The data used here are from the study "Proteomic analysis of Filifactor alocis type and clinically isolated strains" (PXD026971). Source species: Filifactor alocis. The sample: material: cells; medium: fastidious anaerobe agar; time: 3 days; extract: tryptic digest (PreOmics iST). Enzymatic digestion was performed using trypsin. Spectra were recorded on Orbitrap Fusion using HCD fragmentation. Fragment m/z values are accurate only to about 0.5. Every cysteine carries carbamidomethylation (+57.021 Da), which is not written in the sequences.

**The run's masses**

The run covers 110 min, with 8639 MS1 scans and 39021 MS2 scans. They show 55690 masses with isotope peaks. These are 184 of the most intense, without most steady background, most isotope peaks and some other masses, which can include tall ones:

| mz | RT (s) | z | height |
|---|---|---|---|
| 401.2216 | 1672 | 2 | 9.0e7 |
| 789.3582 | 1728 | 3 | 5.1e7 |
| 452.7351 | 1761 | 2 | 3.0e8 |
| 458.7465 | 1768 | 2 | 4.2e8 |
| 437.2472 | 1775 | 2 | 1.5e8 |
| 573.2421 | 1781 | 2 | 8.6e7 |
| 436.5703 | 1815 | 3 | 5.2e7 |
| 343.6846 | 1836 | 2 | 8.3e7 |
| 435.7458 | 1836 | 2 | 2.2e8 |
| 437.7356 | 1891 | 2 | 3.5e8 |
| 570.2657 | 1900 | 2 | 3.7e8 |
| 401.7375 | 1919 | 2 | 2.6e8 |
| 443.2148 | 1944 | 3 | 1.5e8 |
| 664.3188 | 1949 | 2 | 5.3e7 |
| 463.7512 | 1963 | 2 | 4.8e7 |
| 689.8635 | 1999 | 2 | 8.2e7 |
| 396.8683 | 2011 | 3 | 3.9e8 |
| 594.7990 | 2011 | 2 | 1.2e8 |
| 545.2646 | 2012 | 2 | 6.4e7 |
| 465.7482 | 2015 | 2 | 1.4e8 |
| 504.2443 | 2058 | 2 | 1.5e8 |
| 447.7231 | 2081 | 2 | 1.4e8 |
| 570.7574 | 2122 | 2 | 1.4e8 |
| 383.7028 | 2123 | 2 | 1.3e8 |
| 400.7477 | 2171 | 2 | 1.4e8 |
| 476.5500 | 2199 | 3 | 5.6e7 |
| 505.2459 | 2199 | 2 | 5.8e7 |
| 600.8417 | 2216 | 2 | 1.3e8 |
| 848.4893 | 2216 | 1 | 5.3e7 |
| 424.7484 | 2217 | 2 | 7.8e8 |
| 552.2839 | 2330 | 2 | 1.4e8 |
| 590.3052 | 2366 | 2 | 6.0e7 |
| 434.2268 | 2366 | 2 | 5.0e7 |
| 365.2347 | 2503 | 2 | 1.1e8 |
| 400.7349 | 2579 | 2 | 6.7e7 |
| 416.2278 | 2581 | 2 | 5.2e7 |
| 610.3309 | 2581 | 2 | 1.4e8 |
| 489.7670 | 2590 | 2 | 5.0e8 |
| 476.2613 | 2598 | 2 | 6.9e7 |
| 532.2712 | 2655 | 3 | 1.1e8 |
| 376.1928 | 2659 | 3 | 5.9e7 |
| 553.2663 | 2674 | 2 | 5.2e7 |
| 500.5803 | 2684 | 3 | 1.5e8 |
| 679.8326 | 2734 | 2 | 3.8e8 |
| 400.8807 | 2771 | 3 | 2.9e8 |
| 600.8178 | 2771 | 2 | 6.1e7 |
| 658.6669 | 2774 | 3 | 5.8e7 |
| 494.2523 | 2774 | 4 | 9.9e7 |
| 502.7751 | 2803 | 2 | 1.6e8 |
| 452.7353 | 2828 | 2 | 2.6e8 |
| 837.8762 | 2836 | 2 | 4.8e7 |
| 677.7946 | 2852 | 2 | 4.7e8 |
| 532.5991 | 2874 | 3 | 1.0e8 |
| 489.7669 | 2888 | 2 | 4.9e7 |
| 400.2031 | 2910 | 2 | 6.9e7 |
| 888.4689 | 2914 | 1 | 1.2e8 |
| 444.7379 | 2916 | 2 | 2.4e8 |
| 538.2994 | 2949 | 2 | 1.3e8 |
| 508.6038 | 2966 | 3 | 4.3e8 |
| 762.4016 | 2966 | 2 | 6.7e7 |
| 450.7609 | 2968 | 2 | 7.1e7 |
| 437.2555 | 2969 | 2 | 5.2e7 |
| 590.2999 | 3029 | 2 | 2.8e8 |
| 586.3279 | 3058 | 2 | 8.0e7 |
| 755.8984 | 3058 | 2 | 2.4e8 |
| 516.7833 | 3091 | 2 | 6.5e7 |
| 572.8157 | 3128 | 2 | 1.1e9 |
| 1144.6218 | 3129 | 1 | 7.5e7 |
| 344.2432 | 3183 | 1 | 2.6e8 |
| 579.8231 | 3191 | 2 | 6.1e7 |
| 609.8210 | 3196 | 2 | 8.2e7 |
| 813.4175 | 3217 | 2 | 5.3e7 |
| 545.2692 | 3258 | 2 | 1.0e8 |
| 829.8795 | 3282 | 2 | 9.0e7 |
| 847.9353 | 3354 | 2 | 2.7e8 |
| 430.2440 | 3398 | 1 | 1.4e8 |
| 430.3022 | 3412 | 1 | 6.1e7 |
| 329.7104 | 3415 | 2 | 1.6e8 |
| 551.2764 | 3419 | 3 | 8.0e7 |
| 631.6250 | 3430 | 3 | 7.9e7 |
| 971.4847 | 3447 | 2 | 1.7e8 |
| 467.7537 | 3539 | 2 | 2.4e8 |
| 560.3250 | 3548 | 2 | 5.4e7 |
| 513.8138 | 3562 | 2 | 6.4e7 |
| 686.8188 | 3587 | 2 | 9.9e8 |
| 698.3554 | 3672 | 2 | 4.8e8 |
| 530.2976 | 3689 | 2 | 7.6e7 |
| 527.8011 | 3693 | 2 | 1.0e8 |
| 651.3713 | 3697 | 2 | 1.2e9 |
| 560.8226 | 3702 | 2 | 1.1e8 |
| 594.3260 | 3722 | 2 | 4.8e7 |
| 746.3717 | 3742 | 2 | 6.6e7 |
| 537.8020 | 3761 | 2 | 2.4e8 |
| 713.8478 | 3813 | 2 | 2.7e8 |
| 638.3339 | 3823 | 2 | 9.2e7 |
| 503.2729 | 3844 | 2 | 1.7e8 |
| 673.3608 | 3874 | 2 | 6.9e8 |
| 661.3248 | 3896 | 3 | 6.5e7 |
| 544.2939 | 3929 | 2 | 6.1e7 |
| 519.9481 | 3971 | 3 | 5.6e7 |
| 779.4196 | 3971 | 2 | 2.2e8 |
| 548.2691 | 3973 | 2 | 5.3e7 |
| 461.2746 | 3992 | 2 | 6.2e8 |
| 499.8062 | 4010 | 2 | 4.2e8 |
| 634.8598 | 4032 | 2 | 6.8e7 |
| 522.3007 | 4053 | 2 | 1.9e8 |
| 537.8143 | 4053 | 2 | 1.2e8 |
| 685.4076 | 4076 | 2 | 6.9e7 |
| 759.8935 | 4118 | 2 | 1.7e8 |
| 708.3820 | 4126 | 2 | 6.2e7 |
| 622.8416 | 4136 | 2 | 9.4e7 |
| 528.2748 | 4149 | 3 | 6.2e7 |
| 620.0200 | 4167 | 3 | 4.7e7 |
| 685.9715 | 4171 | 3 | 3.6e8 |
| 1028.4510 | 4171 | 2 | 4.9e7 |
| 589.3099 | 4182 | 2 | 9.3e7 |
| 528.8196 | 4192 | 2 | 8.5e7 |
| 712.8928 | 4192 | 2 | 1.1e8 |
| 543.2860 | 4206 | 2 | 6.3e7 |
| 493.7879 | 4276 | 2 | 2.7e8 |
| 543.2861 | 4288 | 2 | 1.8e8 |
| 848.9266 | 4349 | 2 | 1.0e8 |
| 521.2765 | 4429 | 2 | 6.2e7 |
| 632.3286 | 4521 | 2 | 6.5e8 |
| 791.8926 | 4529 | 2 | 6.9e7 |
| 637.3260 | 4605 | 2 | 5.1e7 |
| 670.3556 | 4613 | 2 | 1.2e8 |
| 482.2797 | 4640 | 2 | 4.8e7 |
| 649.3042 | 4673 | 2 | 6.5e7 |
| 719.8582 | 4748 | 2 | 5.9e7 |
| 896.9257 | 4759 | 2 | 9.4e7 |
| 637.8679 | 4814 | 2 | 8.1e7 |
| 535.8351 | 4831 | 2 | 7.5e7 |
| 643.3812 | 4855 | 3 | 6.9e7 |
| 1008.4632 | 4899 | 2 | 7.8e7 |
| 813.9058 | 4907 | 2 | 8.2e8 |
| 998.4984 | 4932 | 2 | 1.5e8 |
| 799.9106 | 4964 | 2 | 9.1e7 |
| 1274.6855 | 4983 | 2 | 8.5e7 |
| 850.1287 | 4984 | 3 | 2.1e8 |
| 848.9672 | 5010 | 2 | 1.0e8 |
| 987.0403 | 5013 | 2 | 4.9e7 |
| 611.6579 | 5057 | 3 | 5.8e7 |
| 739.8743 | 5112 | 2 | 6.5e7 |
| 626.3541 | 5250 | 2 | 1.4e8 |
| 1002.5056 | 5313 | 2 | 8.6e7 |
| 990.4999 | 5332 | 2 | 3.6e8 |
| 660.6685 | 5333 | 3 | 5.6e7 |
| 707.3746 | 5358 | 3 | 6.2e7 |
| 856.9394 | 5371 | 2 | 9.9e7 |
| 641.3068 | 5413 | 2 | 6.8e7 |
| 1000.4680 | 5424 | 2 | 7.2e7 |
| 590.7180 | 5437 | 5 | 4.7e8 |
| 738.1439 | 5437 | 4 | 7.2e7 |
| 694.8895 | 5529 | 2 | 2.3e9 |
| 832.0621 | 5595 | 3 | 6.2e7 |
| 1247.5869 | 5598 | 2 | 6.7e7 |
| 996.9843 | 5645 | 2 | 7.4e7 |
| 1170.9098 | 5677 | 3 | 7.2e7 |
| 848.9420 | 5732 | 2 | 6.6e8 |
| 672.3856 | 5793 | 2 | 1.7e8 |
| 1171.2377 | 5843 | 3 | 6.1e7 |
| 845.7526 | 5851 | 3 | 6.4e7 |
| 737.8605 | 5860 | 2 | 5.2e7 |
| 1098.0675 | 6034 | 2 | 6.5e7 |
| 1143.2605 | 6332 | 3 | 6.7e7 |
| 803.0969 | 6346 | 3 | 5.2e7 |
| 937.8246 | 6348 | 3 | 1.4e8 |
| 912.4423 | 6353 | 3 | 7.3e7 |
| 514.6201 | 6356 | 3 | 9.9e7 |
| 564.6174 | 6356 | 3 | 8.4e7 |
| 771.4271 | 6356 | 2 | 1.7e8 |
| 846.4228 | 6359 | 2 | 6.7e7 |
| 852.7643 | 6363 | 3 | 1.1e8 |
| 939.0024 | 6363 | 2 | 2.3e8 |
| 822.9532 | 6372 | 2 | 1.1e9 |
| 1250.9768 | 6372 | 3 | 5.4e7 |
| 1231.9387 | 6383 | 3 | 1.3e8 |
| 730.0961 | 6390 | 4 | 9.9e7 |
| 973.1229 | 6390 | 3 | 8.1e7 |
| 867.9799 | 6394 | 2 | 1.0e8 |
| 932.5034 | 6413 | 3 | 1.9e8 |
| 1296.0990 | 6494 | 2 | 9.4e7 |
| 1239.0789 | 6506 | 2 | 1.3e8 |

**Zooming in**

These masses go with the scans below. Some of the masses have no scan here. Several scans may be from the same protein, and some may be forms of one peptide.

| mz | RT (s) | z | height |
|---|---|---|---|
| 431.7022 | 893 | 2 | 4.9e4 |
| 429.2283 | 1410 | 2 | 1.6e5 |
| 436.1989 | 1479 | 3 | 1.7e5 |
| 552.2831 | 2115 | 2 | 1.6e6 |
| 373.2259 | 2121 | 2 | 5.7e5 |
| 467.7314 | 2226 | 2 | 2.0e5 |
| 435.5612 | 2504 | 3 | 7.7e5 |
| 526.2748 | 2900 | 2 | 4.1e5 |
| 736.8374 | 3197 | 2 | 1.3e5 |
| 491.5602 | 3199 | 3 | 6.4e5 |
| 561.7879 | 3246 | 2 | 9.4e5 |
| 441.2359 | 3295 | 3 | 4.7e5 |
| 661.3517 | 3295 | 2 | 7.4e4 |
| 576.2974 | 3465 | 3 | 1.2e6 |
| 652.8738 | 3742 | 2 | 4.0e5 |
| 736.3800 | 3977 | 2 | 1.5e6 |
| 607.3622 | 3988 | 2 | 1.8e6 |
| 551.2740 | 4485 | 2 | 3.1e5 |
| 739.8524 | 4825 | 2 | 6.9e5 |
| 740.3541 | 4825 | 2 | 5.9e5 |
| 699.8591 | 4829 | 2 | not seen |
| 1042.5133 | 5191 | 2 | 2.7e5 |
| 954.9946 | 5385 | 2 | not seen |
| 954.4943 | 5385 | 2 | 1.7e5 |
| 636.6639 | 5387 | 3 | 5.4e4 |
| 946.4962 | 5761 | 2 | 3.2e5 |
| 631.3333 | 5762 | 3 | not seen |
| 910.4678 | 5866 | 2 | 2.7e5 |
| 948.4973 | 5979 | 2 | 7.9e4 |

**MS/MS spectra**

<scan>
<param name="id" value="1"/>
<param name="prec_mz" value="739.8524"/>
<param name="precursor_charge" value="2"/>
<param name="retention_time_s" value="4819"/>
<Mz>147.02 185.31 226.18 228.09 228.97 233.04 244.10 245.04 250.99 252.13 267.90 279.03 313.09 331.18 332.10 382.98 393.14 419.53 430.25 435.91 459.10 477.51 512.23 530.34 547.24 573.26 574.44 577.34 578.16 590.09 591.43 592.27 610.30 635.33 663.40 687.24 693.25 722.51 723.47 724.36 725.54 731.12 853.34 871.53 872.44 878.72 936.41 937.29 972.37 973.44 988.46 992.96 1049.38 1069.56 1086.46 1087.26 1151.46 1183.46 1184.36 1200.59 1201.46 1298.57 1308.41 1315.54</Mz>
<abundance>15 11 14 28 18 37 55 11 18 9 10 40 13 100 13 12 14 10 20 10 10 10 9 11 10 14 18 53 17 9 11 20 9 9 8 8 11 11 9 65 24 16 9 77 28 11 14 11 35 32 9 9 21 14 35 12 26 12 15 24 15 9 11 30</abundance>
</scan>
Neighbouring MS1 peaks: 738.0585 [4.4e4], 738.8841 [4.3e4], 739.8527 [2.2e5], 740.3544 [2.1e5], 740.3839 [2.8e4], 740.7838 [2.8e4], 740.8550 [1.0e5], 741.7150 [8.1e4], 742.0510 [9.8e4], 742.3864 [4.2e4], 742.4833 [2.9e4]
Proposed peptide: YDNNTFFFVSPK
Confidence in the match: confident, 99%
Alternative assignments: nothing close
Interpreted peaks:
| m/z | ion |
|---|---|
| 147.02 | y1 |
| 244.10 | y2 |
| 331.18 | y3 |
| 430.25 | y4 |
| 577.34 | y5 |
| 724.36 | y6 |
| 871.53 | y7 |
| 972.37 | y8 |
| 1086.46 | y9 |
| 1200.59 | y10 |
| 1315.54 | y11 |
| 279.03 | b2 |
| 393.14 | b3 |
| 1049.38 | b8 |
| 226.18 | y2-H2O |
| 1298.57 | y11-NH3 |
| 590.09 | b5-H2O |
| 250.99 | a2 |
| 578.16 | y5 M+1 |
| 725.54 | y6 M+1 |
| 872.44 | y7 M+1 |
| 1087.26 | y9 M+1 |
| 1201.46 | y10 M+1 |

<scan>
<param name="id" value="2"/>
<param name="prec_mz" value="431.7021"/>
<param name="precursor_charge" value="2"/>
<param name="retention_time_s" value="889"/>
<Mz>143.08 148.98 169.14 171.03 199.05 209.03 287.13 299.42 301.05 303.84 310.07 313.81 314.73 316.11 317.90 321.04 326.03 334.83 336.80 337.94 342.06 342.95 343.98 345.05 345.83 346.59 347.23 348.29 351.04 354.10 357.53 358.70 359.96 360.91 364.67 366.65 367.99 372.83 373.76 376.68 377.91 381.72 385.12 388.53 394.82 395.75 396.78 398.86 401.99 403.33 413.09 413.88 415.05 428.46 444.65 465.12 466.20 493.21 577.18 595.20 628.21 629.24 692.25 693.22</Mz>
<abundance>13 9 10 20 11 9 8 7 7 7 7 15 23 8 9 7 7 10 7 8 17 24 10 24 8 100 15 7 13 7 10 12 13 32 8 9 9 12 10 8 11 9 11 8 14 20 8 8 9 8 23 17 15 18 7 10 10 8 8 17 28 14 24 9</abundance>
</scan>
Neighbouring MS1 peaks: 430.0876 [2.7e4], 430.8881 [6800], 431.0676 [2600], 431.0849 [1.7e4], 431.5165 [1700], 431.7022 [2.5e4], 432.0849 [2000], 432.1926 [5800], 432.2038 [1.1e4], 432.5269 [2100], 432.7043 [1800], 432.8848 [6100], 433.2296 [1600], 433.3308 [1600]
Proposed peptide: not identified

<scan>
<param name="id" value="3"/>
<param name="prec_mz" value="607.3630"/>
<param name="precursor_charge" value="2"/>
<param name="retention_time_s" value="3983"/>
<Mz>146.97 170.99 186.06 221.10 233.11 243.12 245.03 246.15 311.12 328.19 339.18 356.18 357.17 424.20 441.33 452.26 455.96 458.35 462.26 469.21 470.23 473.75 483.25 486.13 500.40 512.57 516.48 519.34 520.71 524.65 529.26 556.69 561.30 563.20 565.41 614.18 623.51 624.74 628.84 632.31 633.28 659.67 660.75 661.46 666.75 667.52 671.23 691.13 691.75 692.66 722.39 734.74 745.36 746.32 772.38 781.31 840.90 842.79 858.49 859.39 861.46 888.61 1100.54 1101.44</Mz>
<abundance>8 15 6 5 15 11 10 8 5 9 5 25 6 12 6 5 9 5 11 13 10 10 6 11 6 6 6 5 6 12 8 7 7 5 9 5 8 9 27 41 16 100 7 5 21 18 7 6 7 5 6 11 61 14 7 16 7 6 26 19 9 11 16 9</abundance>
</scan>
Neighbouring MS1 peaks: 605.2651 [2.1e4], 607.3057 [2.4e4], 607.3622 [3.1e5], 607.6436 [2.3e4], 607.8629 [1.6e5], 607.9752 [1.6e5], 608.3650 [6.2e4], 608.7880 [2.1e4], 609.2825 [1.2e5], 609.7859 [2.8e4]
Proposed peptide: LGGQIIGLSEVK
Confidence in the match: confident, 99%
Alternative assignments: nothing close
Interpreted peaks:
| m/z | ion |
|---|---|
| 146.97 | y1 |
| 246.15 | y2 |
| 462.26 | y4 |
| 632.31 | y6 |
| 745.36 | y7 |
| 858.49 | y8 |
| 1100.54 | y11 |
| 170.99 | b2 |
| 356.18 | b4 |
| 469.21 | b5 |
| 339.18 | b4-NH3 |
| 452.26 | b5-NH3 |
| 328.19 | a4 |
| 441.33 | a5 |
| 633.28 | y6 M+1 |
| 746.32 | y7 M+1 |
| 1101.44 | y11 M+1 |

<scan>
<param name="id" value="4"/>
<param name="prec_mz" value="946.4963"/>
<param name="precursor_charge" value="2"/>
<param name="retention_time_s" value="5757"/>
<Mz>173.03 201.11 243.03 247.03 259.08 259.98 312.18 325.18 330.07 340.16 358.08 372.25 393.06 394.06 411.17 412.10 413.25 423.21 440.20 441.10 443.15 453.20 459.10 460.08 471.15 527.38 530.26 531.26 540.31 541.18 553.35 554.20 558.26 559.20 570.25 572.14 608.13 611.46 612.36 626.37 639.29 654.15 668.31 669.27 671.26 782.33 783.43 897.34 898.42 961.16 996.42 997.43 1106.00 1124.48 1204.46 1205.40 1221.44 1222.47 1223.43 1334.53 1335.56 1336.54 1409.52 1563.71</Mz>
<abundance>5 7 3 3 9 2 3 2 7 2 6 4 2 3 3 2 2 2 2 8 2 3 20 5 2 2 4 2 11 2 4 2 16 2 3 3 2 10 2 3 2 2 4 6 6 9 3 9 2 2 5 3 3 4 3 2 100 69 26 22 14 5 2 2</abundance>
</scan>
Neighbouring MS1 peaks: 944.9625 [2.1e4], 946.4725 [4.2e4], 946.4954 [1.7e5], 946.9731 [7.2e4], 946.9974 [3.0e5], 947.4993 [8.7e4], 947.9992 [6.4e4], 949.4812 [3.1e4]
Proposed peptide: SLEEVLPQVDIVYMTR
Confidence in the match: confident, 99%
Alternative assignments: nothing close
Interpreted peaks:
| m/z | ion |
|---|---|
| 570.25 | y4 |
| 669.27 | y5 |
| 782.33 | y6 |
| 897.34 | y7 |
| 996.42 | y8 |
| 1124.48 | y9 |
| 1221.44 | y10 |
| 611.46 | y10++ |
| 1334.53 | y11 |
| 201.11 | b2 |
| 330.07 | b3 |
| 459.10 | b4 |
| 558.26 | b5 |
| 671.26 | b6 |
| 259.08 | y2-NH3 |
| 1204.46 | y10-NH3 |
| 312.18 | b3-H2O |
| 441.10 | b4-H2O |
| 540.31 | b5-H2O |
| 173.03 | a2 |
| 530.26 | a5 |
| 460.08 | b4 M+1 |
| 559.20 | b5 M+1 |
| 783.43 | y6 M+1 |
| 898.42 | y7 M+1 |
| 997.43 | y8 M+1 |
| 1222.47 | y10 M+1 |
| 1335.56 | y11 M+1 |

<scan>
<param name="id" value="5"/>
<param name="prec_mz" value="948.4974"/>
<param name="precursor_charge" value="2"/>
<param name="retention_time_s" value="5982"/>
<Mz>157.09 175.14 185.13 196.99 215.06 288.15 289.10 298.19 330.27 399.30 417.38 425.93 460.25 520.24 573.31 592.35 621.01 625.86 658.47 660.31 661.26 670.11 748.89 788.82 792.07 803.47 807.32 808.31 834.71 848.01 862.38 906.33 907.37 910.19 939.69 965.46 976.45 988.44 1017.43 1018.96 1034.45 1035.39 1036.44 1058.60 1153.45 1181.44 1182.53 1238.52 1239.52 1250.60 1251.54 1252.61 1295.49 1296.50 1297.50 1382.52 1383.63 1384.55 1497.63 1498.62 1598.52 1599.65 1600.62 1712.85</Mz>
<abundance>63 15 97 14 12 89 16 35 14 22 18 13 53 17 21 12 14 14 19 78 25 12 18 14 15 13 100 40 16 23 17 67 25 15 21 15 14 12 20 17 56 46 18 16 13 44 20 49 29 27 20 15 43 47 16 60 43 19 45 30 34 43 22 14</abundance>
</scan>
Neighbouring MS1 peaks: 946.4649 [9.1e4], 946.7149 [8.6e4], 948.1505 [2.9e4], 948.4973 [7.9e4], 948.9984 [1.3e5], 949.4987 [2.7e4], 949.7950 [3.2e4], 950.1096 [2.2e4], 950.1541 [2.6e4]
Proposed peptide: AILTDSGGFQVFSLGDLR
Confidence in the match: confident, 99%
Alternative assignments: nothing close
Interpreted peaks:
| m/z | ion |
|---|---|
| 175.14 | y1 |
| 288.15 | y2 |
| 460.25 | y4 |
| 573.31 | y5 |
| 660.31 | y6 |
| 807.32 | y7 |
| 906.33 | y8 |
| 1034.45 | y9 |
| 1181.44 | y10 |
| 1238.52 | y11 |
| 1295.49 | y12 |
| 1382.52 | y13 |
| 1497.63 | y14 |
| 1598.52 | y15 |
| 185.13 | b2 |
| 298.19 | b3 |
| 399.30 | b4 |
| 658.47 | b7 |
| 862.38 | b9 |
| 1017.43 | y9-NH3 |
| 157.09 | a2 |
| 939.69 | precursor-H2O++ |
| 661.26 | y6 M+1 |
| 808.31 | y7 M+1 |
| 907.37 | y8 M+1 |
| 1035.39 | y9 M+1 |
| 1182.53 | y10 M+1 |
| 1239.52 | y11 M+1 |
| 1383.63 | y13 M+1 |
| 1498.62 | y14 M+1 |

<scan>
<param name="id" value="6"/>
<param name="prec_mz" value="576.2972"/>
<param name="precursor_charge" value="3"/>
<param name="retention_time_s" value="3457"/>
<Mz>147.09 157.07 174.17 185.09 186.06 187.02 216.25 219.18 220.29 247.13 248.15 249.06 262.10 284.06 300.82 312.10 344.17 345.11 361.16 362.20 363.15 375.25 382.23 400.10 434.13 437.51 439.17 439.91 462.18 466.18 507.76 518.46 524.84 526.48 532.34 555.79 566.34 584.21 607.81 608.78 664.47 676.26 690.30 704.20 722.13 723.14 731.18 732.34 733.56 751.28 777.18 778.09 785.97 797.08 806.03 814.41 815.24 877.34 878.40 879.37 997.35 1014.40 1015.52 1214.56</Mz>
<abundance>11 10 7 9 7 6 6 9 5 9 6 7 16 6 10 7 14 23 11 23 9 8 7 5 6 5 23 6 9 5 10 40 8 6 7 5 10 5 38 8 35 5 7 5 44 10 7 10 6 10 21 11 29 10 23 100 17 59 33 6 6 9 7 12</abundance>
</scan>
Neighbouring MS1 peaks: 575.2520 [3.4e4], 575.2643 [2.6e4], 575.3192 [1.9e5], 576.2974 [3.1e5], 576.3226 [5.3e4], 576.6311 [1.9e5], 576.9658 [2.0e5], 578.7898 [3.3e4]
Proposed peptide: VGQDISLHPQNYLDK
Confidence in the match: confident, 99%
Alternative assignments: nothing close
Interpreted peaks:
| m/z | ion |
|---|---|
| 147.09 | y1 |
| 262.10 | y2 |
| 375.25 | y3 |
| 877.34 | y7 |
| 439.17 | y7++ |
| 1014.40 | y8 |
| 507.76 | y8++ |
| 1214.56 | y10 |
| 607.81 | y10++ |
| 664.47 | y11++ |
| 722.13 | y12++ |
| 785.97 | y13++ |
| 814.41 | y14++ |
| 157.07 | b2 |
| 400.10 | b4 |
| 300.82 | b6++ |
| 518.46 | y13-H2O+++ |
| 382.23 | b4-H2O |
| 878.40 | y7 M+1 |
| 1015.52 | y8 M+1 |

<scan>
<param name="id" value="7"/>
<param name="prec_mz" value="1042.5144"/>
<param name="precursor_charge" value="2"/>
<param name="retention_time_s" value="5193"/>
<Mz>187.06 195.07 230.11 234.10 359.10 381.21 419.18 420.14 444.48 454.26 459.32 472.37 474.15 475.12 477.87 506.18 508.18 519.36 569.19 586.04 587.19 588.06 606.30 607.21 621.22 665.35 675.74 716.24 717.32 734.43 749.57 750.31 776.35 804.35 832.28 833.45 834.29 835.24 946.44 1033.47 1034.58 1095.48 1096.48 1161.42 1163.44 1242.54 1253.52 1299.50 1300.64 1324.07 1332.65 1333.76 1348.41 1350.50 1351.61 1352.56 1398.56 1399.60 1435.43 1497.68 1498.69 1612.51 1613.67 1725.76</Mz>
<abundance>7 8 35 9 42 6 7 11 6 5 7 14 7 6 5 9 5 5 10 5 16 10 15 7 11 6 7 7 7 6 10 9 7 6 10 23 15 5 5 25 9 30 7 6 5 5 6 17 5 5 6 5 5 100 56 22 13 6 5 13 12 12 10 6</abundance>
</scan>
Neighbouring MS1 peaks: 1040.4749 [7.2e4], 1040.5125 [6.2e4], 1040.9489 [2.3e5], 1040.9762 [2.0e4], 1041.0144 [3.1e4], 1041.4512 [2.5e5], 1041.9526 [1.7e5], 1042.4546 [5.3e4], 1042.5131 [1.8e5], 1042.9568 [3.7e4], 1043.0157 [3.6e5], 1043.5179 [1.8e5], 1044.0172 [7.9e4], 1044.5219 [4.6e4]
Proposed peptide: TQEIDFPGYSIGGLSVGESK
Confidence in the match: confident, 99%
Alternative assignments: nothing close
Interpreted peaks:
| m/z | ion |
|---|---|
| 234.10 | y2 |
| 420.14 | y4 |
| 519.36 | y5 |
| 606.30 | y6 |
| 776.35 | y8 |
| 833.45 | y9 |
| 946.44 | y10 |
| 1253.52 | y13 |
| 1350.50 | y14 |
| 675.74 | y14++ |
| 1497.68 | y15 |
| 749.57 | y15++ |
| 1725.76 | y17 |
| 230.11 | b2 |
| 359.10 | b3 |
| 472.37 | b4 |
| 587.19 | b5 |
| 734.43 | b6 |
| 508.18 | y11-H2O++ |
| 1332.65 | y14-H2O |
| 454.26 | b4-H2O |
| 569.19 | b5-H2O |
| 716.24 | b6-H2O |
| 1348.41 | b13-NH3 |
| 607.21 | y6 M+1 |
| 834.29 | y9 M+1 |
| 1333.76 | y14-H2O M+1 |
| 1351.61 | y14 M+1 |
| 1498.69 | y15 M+1 |

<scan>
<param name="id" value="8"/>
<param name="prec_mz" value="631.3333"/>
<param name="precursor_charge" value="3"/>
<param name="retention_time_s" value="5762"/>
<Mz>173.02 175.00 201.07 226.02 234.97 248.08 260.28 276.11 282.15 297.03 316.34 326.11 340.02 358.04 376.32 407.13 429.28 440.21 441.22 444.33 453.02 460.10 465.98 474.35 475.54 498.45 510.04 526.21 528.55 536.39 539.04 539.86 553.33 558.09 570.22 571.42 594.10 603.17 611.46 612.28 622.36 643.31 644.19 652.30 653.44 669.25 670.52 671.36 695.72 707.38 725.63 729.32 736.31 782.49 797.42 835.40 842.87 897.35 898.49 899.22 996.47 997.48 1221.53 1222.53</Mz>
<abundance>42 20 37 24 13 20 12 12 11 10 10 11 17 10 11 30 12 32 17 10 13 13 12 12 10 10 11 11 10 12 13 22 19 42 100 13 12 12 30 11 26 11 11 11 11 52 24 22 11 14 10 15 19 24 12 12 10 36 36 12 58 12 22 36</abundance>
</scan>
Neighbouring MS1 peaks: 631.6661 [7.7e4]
The same neutral mass as scan 4, in a different charge state and at about the same time. The peaks in common include scan 4's b2, b5, y4, y5, y7, y8, y10 and y10++.
Proposed peptide: SLEEVLPQVDIVYMTR
Confidence in the match: confident, 99%
Alternative assignments: nothing close
Interpreted peaks:
| m/z | ion |
|---|---|
| 175.00 | y1 |
| 276.11 | y2 |
| 407.13 | y3 |
| 570.22 | y4 |
| 669.25 | y5 |
| 897.35 | y7 |
| 996.47 | y8 |
| 1221.53 | y10 |
| 611.46 | y10++ |
| 201.07 | b2 |
| 558.09 | b5 |
| 498.45 | b9++ |
| 173.02 | a2 |
| 643.31 | a6 |
| 997.48 | y8 M+1 |

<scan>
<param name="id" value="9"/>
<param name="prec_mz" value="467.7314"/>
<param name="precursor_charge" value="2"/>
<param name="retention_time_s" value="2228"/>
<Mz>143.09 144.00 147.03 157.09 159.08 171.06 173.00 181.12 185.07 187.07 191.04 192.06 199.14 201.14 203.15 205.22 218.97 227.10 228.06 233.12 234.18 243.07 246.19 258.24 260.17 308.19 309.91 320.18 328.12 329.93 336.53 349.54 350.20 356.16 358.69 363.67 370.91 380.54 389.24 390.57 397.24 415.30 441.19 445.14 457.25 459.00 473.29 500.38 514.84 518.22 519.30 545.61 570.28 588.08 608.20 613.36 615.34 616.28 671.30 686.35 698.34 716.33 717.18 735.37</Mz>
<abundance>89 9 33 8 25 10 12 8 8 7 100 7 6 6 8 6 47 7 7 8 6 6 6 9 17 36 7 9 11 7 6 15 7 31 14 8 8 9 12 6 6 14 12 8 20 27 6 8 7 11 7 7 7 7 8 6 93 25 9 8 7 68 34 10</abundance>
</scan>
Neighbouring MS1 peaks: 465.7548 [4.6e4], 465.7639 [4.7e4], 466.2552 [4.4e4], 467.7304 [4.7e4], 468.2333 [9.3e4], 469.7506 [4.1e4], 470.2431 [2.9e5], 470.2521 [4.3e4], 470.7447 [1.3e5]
Proposed peptide: SMTPEELK
Confidence in the match: confident, 99%
Alternative assignments: nothing close
Interpreted peaks:
| m/z | ion |
|---|---|
| 147.03 | y1 |
| 260.17 | y2 |
| 389.24 | y3 |
| 518.22 | y4 |
| 615.34 | y5 |
| 308.19 | y5++ |
| 716.33 | y6 |
| 358.69 | y6++ |
| 218.97 | b2 |
| 320.18 | b3 |
| 243.07 | y2-NH3 |
| 698.34 | y6-H2O |
| 201.14 | b2-H2O |
| 191.04 | a2 |
| 616.28 | y5 M+1 |
| 717.18 | y6 M+1 |

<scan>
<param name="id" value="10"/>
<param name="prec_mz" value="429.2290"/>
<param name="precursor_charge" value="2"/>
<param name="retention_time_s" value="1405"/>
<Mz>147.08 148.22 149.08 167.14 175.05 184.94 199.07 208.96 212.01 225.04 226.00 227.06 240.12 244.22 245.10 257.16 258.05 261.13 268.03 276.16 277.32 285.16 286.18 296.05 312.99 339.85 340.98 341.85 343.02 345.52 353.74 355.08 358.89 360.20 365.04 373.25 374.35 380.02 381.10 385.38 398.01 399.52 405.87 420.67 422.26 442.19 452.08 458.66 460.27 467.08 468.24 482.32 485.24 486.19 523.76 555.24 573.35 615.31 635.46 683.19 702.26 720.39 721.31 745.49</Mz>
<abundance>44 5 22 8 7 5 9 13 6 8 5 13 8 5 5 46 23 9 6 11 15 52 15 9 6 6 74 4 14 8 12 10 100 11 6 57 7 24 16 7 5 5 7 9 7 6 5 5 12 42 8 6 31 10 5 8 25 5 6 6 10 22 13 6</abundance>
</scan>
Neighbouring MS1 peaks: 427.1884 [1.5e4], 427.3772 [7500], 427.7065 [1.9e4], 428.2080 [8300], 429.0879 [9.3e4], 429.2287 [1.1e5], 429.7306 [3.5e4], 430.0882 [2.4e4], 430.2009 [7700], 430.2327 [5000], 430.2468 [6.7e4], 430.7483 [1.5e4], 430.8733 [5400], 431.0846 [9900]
Proposed peptide: HFLSPEK
Confidence in the match: confident, 99%
Alternative assignments: nothing close
Interpreted peaks:
| m/z | ion |
|---|---|
| 147.08 | y1 |
| 276.16 | y2 |
| 373.25 | y3 |
| 460.27 | y4 |
| 573.35 | y5 |
| 720.39 | y6 |
| 285.16 | b2 |
| 485.24 | b4 |
| 442.19 | y4-H2O |
| 555.24 | y5-H2O |
| 257.16 | a2 |
| 374.35 | y3 M+1 |
| 486.19 | b4 M+1 |
| 721.31 | y6 M+1 |

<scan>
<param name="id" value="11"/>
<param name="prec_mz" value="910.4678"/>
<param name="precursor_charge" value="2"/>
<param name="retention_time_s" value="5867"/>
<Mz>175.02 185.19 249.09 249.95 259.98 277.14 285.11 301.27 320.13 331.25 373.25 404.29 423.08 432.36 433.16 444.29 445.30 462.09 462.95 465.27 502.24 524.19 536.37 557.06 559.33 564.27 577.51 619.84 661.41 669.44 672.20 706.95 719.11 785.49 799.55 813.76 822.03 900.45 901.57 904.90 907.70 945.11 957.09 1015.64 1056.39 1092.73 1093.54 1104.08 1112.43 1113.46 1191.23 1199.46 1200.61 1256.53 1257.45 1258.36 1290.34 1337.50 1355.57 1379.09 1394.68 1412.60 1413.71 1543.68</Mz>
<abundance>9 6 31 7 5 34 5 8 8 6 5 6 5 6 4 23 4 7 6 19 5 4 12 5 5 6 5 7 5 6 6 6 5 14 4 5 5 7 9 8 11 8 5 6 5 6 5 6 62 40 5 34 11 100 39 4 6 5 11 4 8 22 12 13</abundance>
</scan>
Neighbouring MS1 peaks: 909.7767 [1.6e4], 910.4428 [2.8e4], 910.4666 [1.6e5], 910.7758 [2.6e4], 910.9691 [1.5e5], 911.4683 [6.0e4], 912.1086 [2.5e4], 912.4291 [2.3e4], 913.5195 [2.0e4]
Proposed peptide: YLMGVGSPDDLIDGVIR
Confidence in the match: confident, 99%
Alternative assignments: nothing close
Interpreted peaks:
| m/z | ion |
|---|---|
| 175.02 | y1 |
| 444.29 | y4 |
| 559.33 | y5 |
| 672.20 | y6 |
| 785.49 | y7 |
| 900.45 | y8 |
| 1015.64 | y9 |
| 1112.43 | y10 |
| 1199.46 | y11 |
| 1256.53 | y12 |
| 1355.57 | y13 |
| 1412.60 | y14 |
| 706.95 | y14++ |
| 1543.68 | y15 |
| 277.14 | b2 |
| 465.27 | b4 |
| 564.27 | b5 |
| 1337.50 | y13-H2O |
| 1394.68 | y14-H2O |
| 249.09 | a2 |
| 536.37 | a5 |
| 901.57 | precursor-H2O++ |
| 445.30 | y4 M+1 |
| 1113.46 | y10 M+1 |
| 1200.61 | y11 M+1 |
| 1257.45 | y12 M+1 |
| 1413.71 | y14 M+1 |

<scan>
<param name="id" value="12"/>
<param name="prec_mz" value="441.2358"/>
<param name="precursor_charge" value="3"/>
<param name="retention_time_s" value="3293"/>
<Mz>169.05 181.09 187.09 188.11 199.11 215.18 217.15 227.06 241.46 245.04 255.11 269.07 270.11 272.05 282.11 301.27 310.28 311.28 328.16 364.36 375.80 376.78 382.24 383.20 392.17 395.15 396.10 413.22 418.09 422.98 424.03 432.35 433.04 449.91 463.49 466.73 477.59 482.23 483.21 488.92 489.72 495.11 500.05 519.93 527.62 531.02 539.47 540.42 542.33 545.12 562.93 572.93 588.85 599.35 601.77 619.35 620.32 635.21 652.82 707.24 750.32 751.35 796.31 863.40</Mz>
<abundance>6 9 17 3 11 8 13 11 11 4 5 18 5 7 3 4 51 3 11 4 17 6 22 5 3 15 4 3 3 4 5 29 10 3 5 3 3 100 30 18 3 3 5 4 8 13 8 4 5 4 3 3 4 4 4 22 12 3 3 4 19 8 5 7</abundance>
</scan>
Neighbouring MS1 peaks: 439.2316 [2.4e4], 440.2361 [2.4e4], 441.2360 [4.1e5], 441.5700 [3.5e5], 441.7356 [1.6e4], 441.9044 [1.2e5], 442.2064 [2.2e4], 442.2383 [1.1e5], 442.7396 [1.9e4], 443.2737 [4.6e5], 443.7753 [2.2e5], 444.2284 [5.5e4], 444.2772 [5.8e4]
Proposed peptide: EDTIIMHPLPR
Confidence in the match: confident, 99%
Alternative assignments: nothing close
Interpreted peaks:
| m/z | ion |
|---|---|
| 272.05 | y2 |
| 482.23 | y4 |
| 619.35 | y5 |
| 310.28 | y5++ |
| 750.32 | y6 |
| 375.80 | y6++ |
| 863.40 | y7 |
| 432.35 | y7++ |
| 488.92 | y8++ |
| 539.47 | y9++ |
| 245.04 | b2 |
| 255.11 | y2-NH3 |
| 227.06 | b2-H2O |
| 328.16 | b3-H2O |
| 217.15 | a2 |
| 483.21 | y4 M+1 |
| 751.35 | y6 M+1 |

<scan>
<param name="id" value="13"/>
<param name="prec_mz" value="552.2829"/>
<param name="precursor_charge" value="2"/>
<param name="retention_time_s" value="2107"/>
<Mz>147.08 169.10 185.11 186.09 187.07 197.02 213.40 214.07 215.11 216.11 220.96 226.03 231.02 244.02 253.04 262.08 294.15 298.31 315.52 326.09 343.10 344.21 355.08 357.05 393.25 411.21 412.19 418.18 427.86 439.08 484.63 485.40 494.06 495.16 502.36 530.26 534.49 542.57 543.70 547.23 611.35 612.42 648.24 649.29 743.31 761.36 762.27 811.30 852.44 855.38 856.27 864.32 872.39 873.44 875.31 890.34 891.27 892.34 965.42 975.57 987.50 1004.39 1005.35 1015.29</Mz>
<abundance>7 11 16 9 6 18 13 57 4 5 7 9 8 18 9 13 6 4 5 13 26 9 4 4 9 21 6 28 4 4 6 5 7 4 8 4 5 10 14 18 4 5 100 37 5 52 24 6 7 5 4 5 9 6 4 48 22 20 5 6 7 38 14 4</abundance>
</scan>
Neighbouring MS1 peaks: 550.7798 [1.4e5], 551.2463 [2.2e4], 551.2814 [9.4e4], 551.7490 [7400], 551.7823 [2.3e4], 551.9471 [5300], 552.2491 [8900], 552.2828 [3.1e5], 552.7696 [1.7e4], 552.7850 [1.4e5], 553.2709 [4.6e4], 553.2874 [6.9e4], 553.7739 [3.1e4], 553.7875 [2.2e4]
Proposed peptide: VNEITEGVDK
Confidence in the match: confident, 99%
Alternative assignments: nothing close
Interpreted peaks:
| m/z | ion |
|---|---|
| 147.08 | y1 |
| 262.08 | y2 |
| 418.18 | y4 |
| 547.23 | y5 |
| 648.24 | y6 |
| 761.36 | y7 |
| 890.34 | y8 |
| 1004.39 | y9 |
| 214.07 | b2 |
| 343.10 | b3 |
| 244.02 | y2-H2O |
| 530.26 | y5-NH3 |
| 872.39 | y8-H2O |
| 987.50 | y9-NH3 |
| 197.02 | b2-NH3 |
| 326.09 | b3-NH3 |
| 439.08 | b4-NH3 |
| 649.29 | y6 M+1 |
| 762.27 | y7 M+1 |
| 891.27 | y8 M+1 |
| 1005.35 | y9 M+1 |

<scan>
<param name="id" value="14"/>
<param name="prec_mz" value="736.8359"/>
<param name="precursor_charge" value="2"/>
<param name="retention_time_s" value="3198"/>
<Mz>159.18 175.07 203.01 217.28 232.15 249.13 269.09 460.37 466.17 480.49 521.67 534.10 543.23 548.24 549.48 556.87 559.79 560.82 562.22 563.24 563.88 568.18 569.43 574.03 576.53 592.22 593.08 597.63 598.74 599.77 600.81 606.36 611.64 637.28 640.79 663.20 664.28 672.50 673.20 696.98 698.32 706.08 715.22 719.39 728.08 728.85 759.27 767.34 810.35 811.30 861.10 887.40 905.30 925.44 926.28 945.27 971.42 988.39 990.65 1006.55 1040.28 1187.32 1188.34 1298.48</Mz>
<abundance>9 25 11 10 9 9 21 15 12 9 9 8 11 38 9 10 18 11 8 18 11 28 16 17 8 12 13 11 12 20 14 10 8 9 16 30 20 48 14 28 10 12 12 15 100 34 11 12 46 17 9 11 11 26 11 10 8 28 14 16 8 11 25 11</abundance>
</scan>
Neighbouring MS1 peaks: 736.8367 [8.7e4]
Proposed peptide: ERFDDLETYER
Confidence in the match: confident, 99%
Alternative assignments: nothing close
Interpreted peaks:
| m/z | ion |
|---|---|
| 175.07 | y1 |
| 568.18 | y4 |
| 810.35 | y6 |
| 925.44 | y7 |
| 1040.28 | y8 |
| 672.50 | y10++ |
| 548.24 | b4 |
| 663.20 | b5 |
| 905.30 | b7 |
| 1006.55 | b8 |
| 1298.48 | b10 |
| 269.09 | b2-NH3 |
| 759.27 | b6-NH3 |
| 887.40 | b7-H2O |
| 988.39 | b8-H2O |
| 728.08 | precursor-H2O++ |
| 811.30 | y6 M+1 |
| 926.28 | y7 M+1 |

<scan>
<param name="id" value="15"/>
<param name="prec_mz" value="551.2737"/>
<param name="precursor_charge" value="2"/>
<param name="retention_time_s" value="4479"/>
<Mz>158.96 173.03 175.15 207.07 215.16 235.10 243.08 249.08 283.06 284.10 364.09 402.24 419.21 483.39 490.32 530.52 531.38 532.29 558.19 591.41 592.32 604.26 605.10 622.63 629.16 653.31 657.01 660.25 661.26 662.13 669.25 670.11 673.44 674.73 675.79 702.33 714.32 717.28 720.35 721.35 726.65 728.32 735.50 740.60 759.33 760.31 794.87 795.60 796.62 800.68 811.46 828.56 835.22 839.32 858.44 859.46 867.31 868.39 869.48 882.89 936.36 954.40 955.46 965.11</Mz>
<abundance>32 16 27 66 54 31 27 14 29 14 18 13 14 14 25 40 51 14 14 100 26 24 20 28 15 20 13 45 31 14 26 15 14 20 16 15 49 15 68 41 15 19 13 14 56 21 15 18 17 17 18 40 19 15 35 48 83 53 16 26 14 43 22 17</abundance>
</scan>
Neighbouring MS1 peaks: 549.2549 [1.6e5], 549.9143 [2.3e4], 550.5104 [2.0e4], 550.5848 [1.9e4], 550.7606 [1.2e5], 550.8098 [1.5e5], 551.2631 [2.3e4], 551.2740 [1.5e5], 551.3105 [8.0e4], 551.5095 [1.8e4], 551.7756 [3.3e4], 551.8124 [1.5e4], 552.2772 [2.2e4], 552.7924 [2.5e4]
Proposed peptide: FSFETAMLR
Confidence in the match: confident, 99%
Alternative assignments: nothing close
Interpreted peaks:
| m/z | ion |
|---|---|
| 175.15 | y1 |
| 419.21 | y3 |
| 490.32 | y4 |
| 591.41 | y5 |
| 720.35 | y6 |
| 867.31 | y7 |
| 954.40 | y8 |
| 235.10 | b2 |
| 402.24 | y3-NH3 |
| 702.33 | y6-H2O |
| 364.09 | b3-H2O |
| 207.07 | a2 |
| 592.32 | y5 M+1 |
| 721.35 | y6 M+1 |
| 868.39 | y7 M+1 |
| 955.46 | y8 M+1 |

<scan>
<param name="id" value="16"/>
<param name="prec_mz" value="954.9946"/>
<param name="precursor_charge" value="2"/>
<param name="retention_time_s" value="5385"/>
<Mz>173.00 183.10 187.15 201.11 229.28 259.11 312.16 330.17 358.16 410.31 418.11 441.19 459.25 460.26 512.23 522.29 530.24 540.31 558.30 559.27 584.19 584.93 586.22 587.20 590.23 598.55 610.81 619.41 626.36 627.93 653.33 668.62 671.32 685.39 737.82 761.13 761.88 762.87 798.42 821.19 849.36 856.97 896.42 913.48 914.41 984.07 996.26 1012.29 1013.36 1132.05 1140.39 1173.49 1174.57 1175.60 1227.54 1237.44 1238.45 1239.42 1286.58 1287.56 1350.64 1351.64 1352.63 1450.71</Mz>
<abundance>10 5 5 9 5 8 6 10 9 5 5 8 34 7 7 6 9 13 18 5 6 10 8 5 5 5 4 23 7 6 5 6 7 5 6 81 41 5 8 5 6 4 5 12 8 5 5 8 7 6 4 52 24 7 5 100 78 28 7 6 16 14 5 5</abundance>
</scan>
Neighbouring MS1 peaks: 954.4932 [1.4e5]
Proposed peptide: SLEEVLPQVDIVYM[Oxidation]TR picked at isotope +1
Confidence in the match: confident, 99%
Alternative assignments: nothing close
Interpreted peaks:
| m/z | ion |
|---|---|
| 586.22 | y4 |
| 685.39 | y5 |
| 798.42 | y6 |
| 913.48 | y7 |
| 1237.44 | y10 |
| 619.41 | y10++ |
| 1350.64 | y11 |
| 201.11 | b2 |
| 330.17 | b3 |
| 459.25 | b4 |
| 558.30 | b5 |
| 671.32 | b6 |
| 259.11 | y2-NH3 |
| 183.10 | b2-H2O |
| 312.16 | b3-H2O |
| 441.19 | b4-H2O |
| 540.31 | b5-H2O |
| 653.33 | b6-H2O |
| 173.00 | a2 |
| 530.24 | a5 |
| 460.26 | b4 M+1 |
| 559.27 | b5 M+1 |
| 914.41 | y7 M+1 |
| 1238.45 | y10 M+1 |
| 1351.64 | y11 M+1 |

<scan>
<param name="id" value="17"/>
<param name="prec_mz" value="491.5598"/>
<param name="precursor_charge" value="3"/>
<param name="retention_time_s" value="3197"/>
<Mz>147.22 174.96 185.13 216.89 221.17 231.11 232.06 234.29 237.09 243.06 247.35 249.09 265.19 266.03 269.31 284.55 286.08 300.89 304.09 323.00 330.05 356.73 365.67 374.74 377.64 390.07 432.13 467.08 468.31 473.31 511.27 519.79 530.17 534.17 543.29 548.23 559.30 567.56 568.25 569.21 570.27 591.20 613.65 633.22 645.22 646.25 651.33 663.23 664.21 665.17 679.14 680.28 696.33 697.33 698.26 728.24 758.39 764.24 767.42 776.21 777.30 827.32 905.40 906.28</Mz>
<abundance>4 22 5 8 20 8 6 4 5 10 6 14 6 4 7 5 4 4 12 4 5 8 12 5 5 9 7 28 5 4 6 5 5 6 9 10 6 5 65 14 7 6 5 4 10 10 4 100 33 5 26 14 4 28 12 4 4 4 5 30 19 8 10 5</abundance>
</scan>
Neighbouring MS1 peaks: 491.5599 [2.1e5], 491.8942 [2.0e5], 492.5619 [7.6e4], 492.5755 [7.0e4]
The same neutral mass as scan 14, in a different charge state and at about the same time. Recurring here: that scan's b4, b5, b7, y1 and y4.
Proposed peptide: ERFDDLETYER
Confidence in the match: confident, 99%
Alternative assignments: nothing close
Interpreted peaks:
| m/z | ion |
|---|---|
| 174.96 | y1 |
| 304.09 | y2 |
| 467.08 | y3 |
| 568.25 | y4 |
| 284.55 | y4++ |
| 697.33 | y5 |
| 548.23 | b4 |
| 663.23 | b5 |
| 776.21 | b6 |
| 905.40 | b7 |
| 530.17 | b4-H2O |
| 645.22 | b5-H2O |
| 569.21 | y4 M+1 |
| 664.21 | b5 M+1 |
| 698.26 | y5 M+1 |
| 777.30 | b6 M+1 |
| 906.28 | b7 M+1 |

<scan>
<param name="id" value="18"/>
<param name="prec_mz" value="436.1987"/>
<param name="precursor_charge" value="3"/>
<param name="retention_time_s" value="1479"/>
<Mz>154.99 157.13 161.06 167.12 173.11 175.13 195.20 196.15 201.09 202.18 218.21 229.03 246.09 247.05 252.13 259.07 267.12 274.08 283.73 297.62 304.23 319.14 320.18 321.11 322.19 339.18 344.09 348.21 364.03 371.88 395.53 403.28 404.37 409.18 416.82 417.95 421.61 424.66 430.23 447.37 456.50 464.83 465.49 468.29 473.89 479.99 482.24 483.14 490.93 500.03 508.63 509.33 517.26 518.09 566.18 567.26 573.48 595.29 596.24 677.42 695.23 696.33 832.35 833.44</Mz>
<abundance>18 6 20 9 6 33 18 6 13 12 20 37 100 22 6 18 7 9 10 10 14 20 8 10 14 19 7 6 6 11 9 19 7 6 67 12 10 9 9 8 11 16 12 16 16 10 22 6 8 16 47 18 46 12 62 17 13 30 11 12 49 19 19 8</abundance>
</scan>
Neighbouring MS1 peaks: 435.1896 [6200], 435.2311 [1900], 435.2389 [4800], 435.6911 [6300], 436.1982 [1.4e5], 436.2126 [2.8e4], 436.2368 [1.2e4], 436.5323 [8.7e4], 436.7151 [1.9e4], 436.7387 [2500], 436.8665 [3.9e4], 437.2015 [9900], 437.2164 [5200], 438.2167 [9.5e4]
Proposed peptide: CISNHEYVER
Confidence in the match: confident, 99%
Alternative assignments: nothing close
Interpreted peaks:
| m/z | ion |
|---|---|
| 175.13 | y1 |
| 304.23 | y2 |
| 403.28 | y3 |
| 566.18 | y4 |
| 283.73 | y4++ |
| 695.23 | y5 |
| 348.21 | y5++ |
| 832.35 | y6 |
| 416.82 | y6++ |
| 473.89 | y7++ |
| 517.26 | y8++ |
| 274.08 | b2 |
| 157.13 | y1-H2O |
| 246.09 | a2 |
| 430.23 | precursor-H2O+++ |
| 404.37 | y3 M+1 |
| 567.26 | y4 M+1 |
| 696.33 | y5 M+1 |
| 833.44 | y6 M+1 |

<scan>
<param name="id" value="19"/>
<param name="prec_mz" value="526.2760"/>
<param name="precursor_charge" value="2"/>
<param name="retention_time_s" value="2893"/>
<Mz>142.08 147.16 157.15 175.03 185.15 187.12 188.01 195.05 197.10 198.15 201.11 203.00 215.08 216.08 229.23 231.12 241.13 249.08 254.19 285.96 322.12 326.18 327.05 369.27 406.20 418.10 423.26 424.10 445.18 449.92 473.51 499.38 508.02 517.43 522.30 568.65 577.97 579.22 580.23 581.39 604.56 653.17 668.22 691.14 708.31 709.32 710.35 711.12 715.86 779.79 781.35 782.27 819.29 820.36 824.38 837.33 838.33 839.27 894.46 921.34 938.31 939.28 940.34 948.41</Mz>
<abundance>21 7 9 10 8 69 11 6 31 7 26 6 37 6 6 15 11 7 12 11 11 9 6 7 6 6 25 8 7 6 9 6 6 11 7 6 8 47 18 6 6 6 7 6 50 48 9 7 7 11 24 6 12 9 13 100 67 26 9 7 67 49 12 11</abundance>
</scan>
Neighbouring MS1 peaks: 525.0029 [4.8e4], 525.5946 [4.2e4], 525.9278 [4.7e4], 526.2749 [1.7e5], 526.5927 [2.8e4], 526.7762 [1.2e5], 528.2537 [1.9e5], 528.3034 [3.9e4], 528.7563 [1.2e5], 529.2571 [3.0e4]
Proposed peptide: ITEEGVTFR
Confidence in the match: confident, 99%
Alternative assignments: nothing close
Interpreted peaks:
| m/z | ion |
|---|---|
| 175.03 | y1 |
| 322.12 | y2 |
| 423.26 | y3 |
| 522.30 | y4 |
| 579.22 | y5 |
| 708.31 | y6 |
| 837.33 | y7 |
| 938.31 | y8 |
| 215.08 | b2 |
| 157.15 | y1-H2O |
| 406.20 | y3-NH3 |
| 921.34 | y8-NH3 |
| 197.10 | b2-H2O |
| 326.18 | b3-H2O |
| 187.12 | a2 |
| 445.18 | a4 |
| 517.43 | precursor-H2O++ |
| 424.10 | y3 M+1 |
| 580.23 | y5 M+1 |
| 838.33 | y7 M+1 |
| 939.28 | y8 M+1 |

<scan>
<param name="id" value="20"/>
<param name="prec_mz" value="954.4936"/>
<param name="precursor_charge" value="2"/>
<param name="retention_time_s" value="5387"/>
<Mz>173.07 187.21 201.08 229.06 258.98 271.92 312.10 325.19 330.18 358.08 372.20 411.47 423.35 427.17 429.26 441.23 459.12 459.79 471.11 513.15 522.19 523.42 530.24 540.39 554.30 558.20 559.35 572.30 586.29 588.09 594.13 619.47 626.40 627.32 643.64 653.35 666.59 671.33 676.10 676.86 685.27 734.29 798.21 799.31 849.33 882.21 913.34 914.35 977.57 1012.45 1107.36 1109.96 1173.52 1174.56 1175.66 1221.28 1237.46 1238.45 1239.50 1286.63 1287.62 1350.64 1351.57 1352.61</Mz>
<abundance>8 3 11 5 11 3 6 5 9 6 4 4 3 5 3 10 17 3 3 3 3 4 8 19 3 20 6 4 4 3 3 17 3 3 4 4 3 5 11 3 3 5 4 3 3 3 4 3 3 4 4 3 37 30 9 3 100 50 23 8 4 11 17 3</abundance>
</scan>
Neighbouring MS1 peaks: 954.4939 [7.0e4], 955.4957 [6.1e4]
Against scan 8, this peptide measures about 15.99 Da heavier. The peaks in common include scan 8's b2 and b5. Moved by the same mass: scan 8's y4 to 586.29, y5 to 685.27, y7 to 913.34, y8 to 1012.45, y10 to 1237.46.
Proposed peptide: SLEEVLPQVDIVYM[Oxidation]TR
Confidence in the match: confident, 99%
Alternative assignments: nothing close
Interpreted peaks:
| m/z | ion |
|---|---|
| 586.29 | y4 |
| 685.27 | y5 |
| 798.21 | y6 |
| 913.34 | y7 |
| 1012.45 | y8 |
| 1237.46 | y10 |
| 619.47 | y10++ |
| 1350.64 | y11 |
| 676.10 | y11++ |
| 201.08 | b2 |
| 330.18 | b3 |
| 459.12 | b4 |
| 558.20 | b5 |
| 671.33 | b6 |
| 258.98 | y2-NH3 |
| 312.10 | b3-H2O |
| 441.23 | b4-H2O |
| 653.35 | b6-H2O |
| 977.57 | b9-H2O |
| 173.07 | a2 |
| 530.24 | a5 |
| 559.35 | b5 M+1 |
| 914.35 | y7 M+1 |
| 1238.45 | y10 M+1 |

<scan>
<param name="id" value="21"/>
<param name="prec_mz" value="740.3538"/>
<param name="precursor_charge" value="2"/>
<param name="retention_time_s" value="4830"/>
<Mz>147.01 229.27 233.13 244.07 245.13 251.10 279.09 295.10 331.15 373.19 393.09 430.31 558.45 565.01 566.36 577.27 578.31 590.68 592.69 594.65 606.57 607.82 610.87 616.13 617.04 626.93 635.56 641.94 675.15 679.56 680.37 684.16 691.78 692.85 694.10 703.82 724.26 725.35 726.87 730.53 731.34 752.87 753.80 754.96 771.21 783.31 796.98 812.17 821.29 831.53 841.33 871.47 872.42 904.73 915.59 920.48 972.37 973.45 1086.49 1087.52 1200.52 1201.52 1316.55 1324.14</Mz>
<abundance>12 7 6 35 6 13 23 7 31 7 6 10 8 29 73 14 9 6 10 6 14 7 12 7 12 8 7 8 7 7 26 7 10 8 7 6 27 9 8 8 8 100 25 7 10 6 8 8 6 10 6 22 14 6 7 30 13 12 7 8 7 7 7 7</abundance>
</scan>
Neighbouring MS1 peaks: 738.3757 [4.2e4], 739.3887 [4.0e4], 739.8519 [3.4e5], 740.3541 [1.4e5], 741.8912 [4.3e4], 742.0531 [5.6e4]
Proposed peptide: YDNNTFFFVSPK picked at isotope +1
Confidence in the match: confident, 99%
Alternative assignments: nothing close
Interpreted peaks:
| m/z | ion |
|---|---|
| 147.01 | y1 |
| 244.07 | y2 |
| 331.15 | y3 |
| 430.31 | y4 |
| 577.27 | y5 |
| 724.26 | y6 |
| 871.47 | y7 |
| 972.37 | y8 |
| 1086.49 | y9 |
| 1200.52 | y10 |
| 279.09 | b2 |
| 393.09 | b3 |
| 251.10 | a2 |
| 725.35 | y6 M+1 |
| 872.42 | y7 M+1 |

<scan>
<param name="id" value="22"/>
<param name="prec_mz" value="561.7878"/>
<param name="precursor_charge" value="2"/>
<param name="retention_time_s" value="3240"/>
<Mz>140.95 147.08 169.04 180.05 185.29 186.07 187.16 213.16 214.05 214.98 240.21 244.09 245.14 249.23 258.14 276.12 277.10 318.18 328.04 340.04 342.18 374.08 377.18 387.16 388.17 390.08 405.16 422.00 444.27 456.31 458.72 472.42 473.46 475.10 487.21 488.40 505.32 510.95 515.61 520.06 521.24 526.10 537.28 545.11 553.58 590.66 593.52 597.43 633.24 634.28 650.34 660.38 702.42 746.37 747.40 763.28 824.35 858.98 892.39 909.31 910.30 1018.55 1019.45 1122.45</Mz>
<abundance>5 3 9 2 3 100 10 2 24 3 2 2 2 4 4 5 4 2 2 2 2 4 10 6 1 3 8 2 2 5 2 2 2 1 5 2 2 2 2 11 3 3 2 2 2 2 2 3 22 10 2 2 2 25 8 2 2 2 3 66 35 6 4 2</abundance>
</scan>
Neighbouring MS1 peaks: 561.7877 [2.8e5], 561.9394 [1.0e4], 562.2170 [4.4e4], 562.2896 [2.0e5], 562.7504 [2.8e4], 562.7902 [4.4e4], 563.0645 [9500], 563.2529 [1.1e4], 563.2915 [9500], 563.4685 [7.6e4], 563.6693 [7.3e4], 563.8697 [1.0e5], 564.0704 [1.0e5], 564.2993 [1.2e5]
Proposed peptide: NVYILDEEK
Confidence in the match: confident, 99%
Alternative assignments: nothing close
Interpreted peaks:
| m/z | ion |
|---|---|
| 147.08 | y1 |
| 276.12 | y2 |
| 405.16 | y3 |
| 520.06 | y4 |
| 633.24 | y5 |
| 746.37 | y6 |
| 909.31 | y7 |
| 214.05 | b2 |
| 377.18 | b3 |
| 258.14 | y2-H2O |
| 387.16 | y3-H2O |
| 892.39 | y7-NH3 |
| 186.07 | a2 |
| 521.24 | y4 M+1 |
| 634.28 | y5 M+1 |
| 747.40 | y6 M+1 |
| 910.30 | y7 M+1 |

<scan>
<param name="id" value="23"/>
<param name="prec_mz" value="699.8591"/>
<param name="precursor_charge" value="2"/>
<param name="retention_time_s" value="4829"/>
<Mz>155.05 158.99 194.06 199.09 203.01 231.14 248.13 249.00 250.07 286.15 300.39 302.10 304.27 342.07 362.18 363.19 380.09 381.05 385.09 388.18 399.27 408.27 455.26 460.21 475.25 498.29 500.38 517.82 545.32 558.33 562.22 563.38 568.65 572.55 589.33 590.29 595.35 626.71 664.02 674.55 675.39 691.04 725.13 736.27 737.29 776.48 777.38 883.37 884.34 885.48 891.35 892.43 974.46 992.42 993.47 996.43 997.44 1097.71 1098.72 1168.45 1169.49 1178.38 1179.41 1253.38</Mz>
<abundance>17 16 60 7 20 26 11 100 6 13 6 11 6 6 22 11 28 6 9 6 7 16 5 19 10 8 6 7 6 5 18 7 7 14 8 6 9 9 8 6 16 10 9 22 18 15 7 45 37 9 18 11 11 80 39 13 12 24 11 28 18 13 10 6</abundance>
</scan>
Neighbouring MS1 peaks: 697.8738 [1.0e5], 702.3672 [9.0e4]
Proposed peptide: VMATLFFEPSTR
Confidence in the match: confident, 99%
Alternative assignments: nothing close
Interpreted peaks:
| m/z | ion |
|---|---|
| 363.19 | y3 |
| 460.21 | y4 |
| 589.33 | y5 |
| 736.27 | y6 |
| 883.37 | y7 |
| 996.43 | y8 |
| 1168.45 | y10 |
| 231.14 | b2 |
| 302.10 | b3 |
| 385.09 | b4-H2O |
| 498.29 | b5-H2O |
| 203.01 | a2 |
| 691.04 | precursor-H2O++ |
| 1169.49 | y10 M+1 |

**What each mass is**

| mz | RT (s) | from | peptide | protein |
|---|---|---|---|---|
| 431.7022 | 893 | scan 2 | unknown | - |
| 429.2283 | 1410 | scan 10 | HFLSPEK | tgt |
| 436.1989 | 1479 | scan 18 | CISNHEYVER | pyrB |
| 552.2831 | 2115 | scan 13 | VNEITEGVDK | pyrB |
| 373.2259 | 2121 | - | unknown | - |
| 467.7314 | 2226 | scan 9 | SMTPEELK | tgt |
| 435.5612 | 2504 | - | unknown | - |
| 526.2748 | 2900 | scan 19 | ITEEGVTFR | tgt |
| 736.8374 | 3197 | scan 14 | ERFDDLETYER | pyrB |
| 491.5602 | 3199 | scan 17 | ERFDDLETYER | pyrB |
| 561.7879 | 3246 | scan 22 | NVYILDEEK | pyrB |
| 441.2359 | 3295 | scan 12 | EDTIIMHPLPR | pyrB |
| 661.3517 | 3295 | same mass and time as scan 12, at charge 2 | EDTIIMHPLPR | pyrB |
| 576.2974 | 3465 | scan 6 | VGQDISLHPQNYLDK | pyrB |
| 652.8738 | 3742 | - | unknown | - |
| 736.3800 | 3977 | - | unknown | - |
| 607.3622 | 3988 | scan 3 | LGGQIIGLSEVK | pyrB |
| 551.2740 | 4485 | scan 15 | FSFETAMLR | pyrB |
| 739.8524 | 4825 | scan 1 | YDNNTFFFVSPK | pyrB |
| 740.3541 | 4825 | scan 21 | YDNNTFFFVSPK picked at isotope +1 | pyrB |
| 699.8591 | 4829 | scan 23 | VMATLFFEPSTR | pyrB |
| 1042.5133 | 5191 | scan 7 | TQEIDFPGYSIGGLSVGESK | tgt |
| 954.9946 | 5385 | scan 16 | SLEEVLPQVDIVYM[Oxidation]TR picked at isotope +1 | pyrB |
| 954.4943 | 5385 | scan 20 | SLEEVLPQVDIVYM[Oxidation]TR | pyrB |
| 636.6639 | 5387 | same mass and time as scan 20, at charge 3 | SLEEVLPQVDIVYM[Oxidation]TR | pyrB |
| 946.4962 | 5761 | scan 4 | SLEEVLPQVDIVYMTR | pyrB |
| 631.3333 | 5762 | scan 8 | SLEEVLPQVDIVYMTR | pyrB |
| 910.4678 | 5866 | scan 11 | YLMGVGSPDDLIDGVIR | tgt |
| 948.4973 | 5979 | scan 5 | AILTDSGGFQVFSLGDLR | tgt |

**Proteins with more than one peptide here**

- Scans 1, 3, 4, 6, 8, 12, 13, 14, 15, 16, 17, 18, 20, 21, 22 and 23: 11 peptides of Aspartate carbamoyltransferase (pyrB, D6GQ16). These scans cover residues 21-35, 40-51, 54-74, 174-185, 207-222, 226-236, 239-247, 253-273 and 325-334 of its 358 residues.
- Scans 5, 7, 9, 10, 11 and 19: 6 peptides of Queuine tRNA-ribosyltransferase (tgt, D6GTP4). These scans cover residues 45-52, 90-107, 109-117, 125-131, 206-225 and 246-262 of its 373 residues.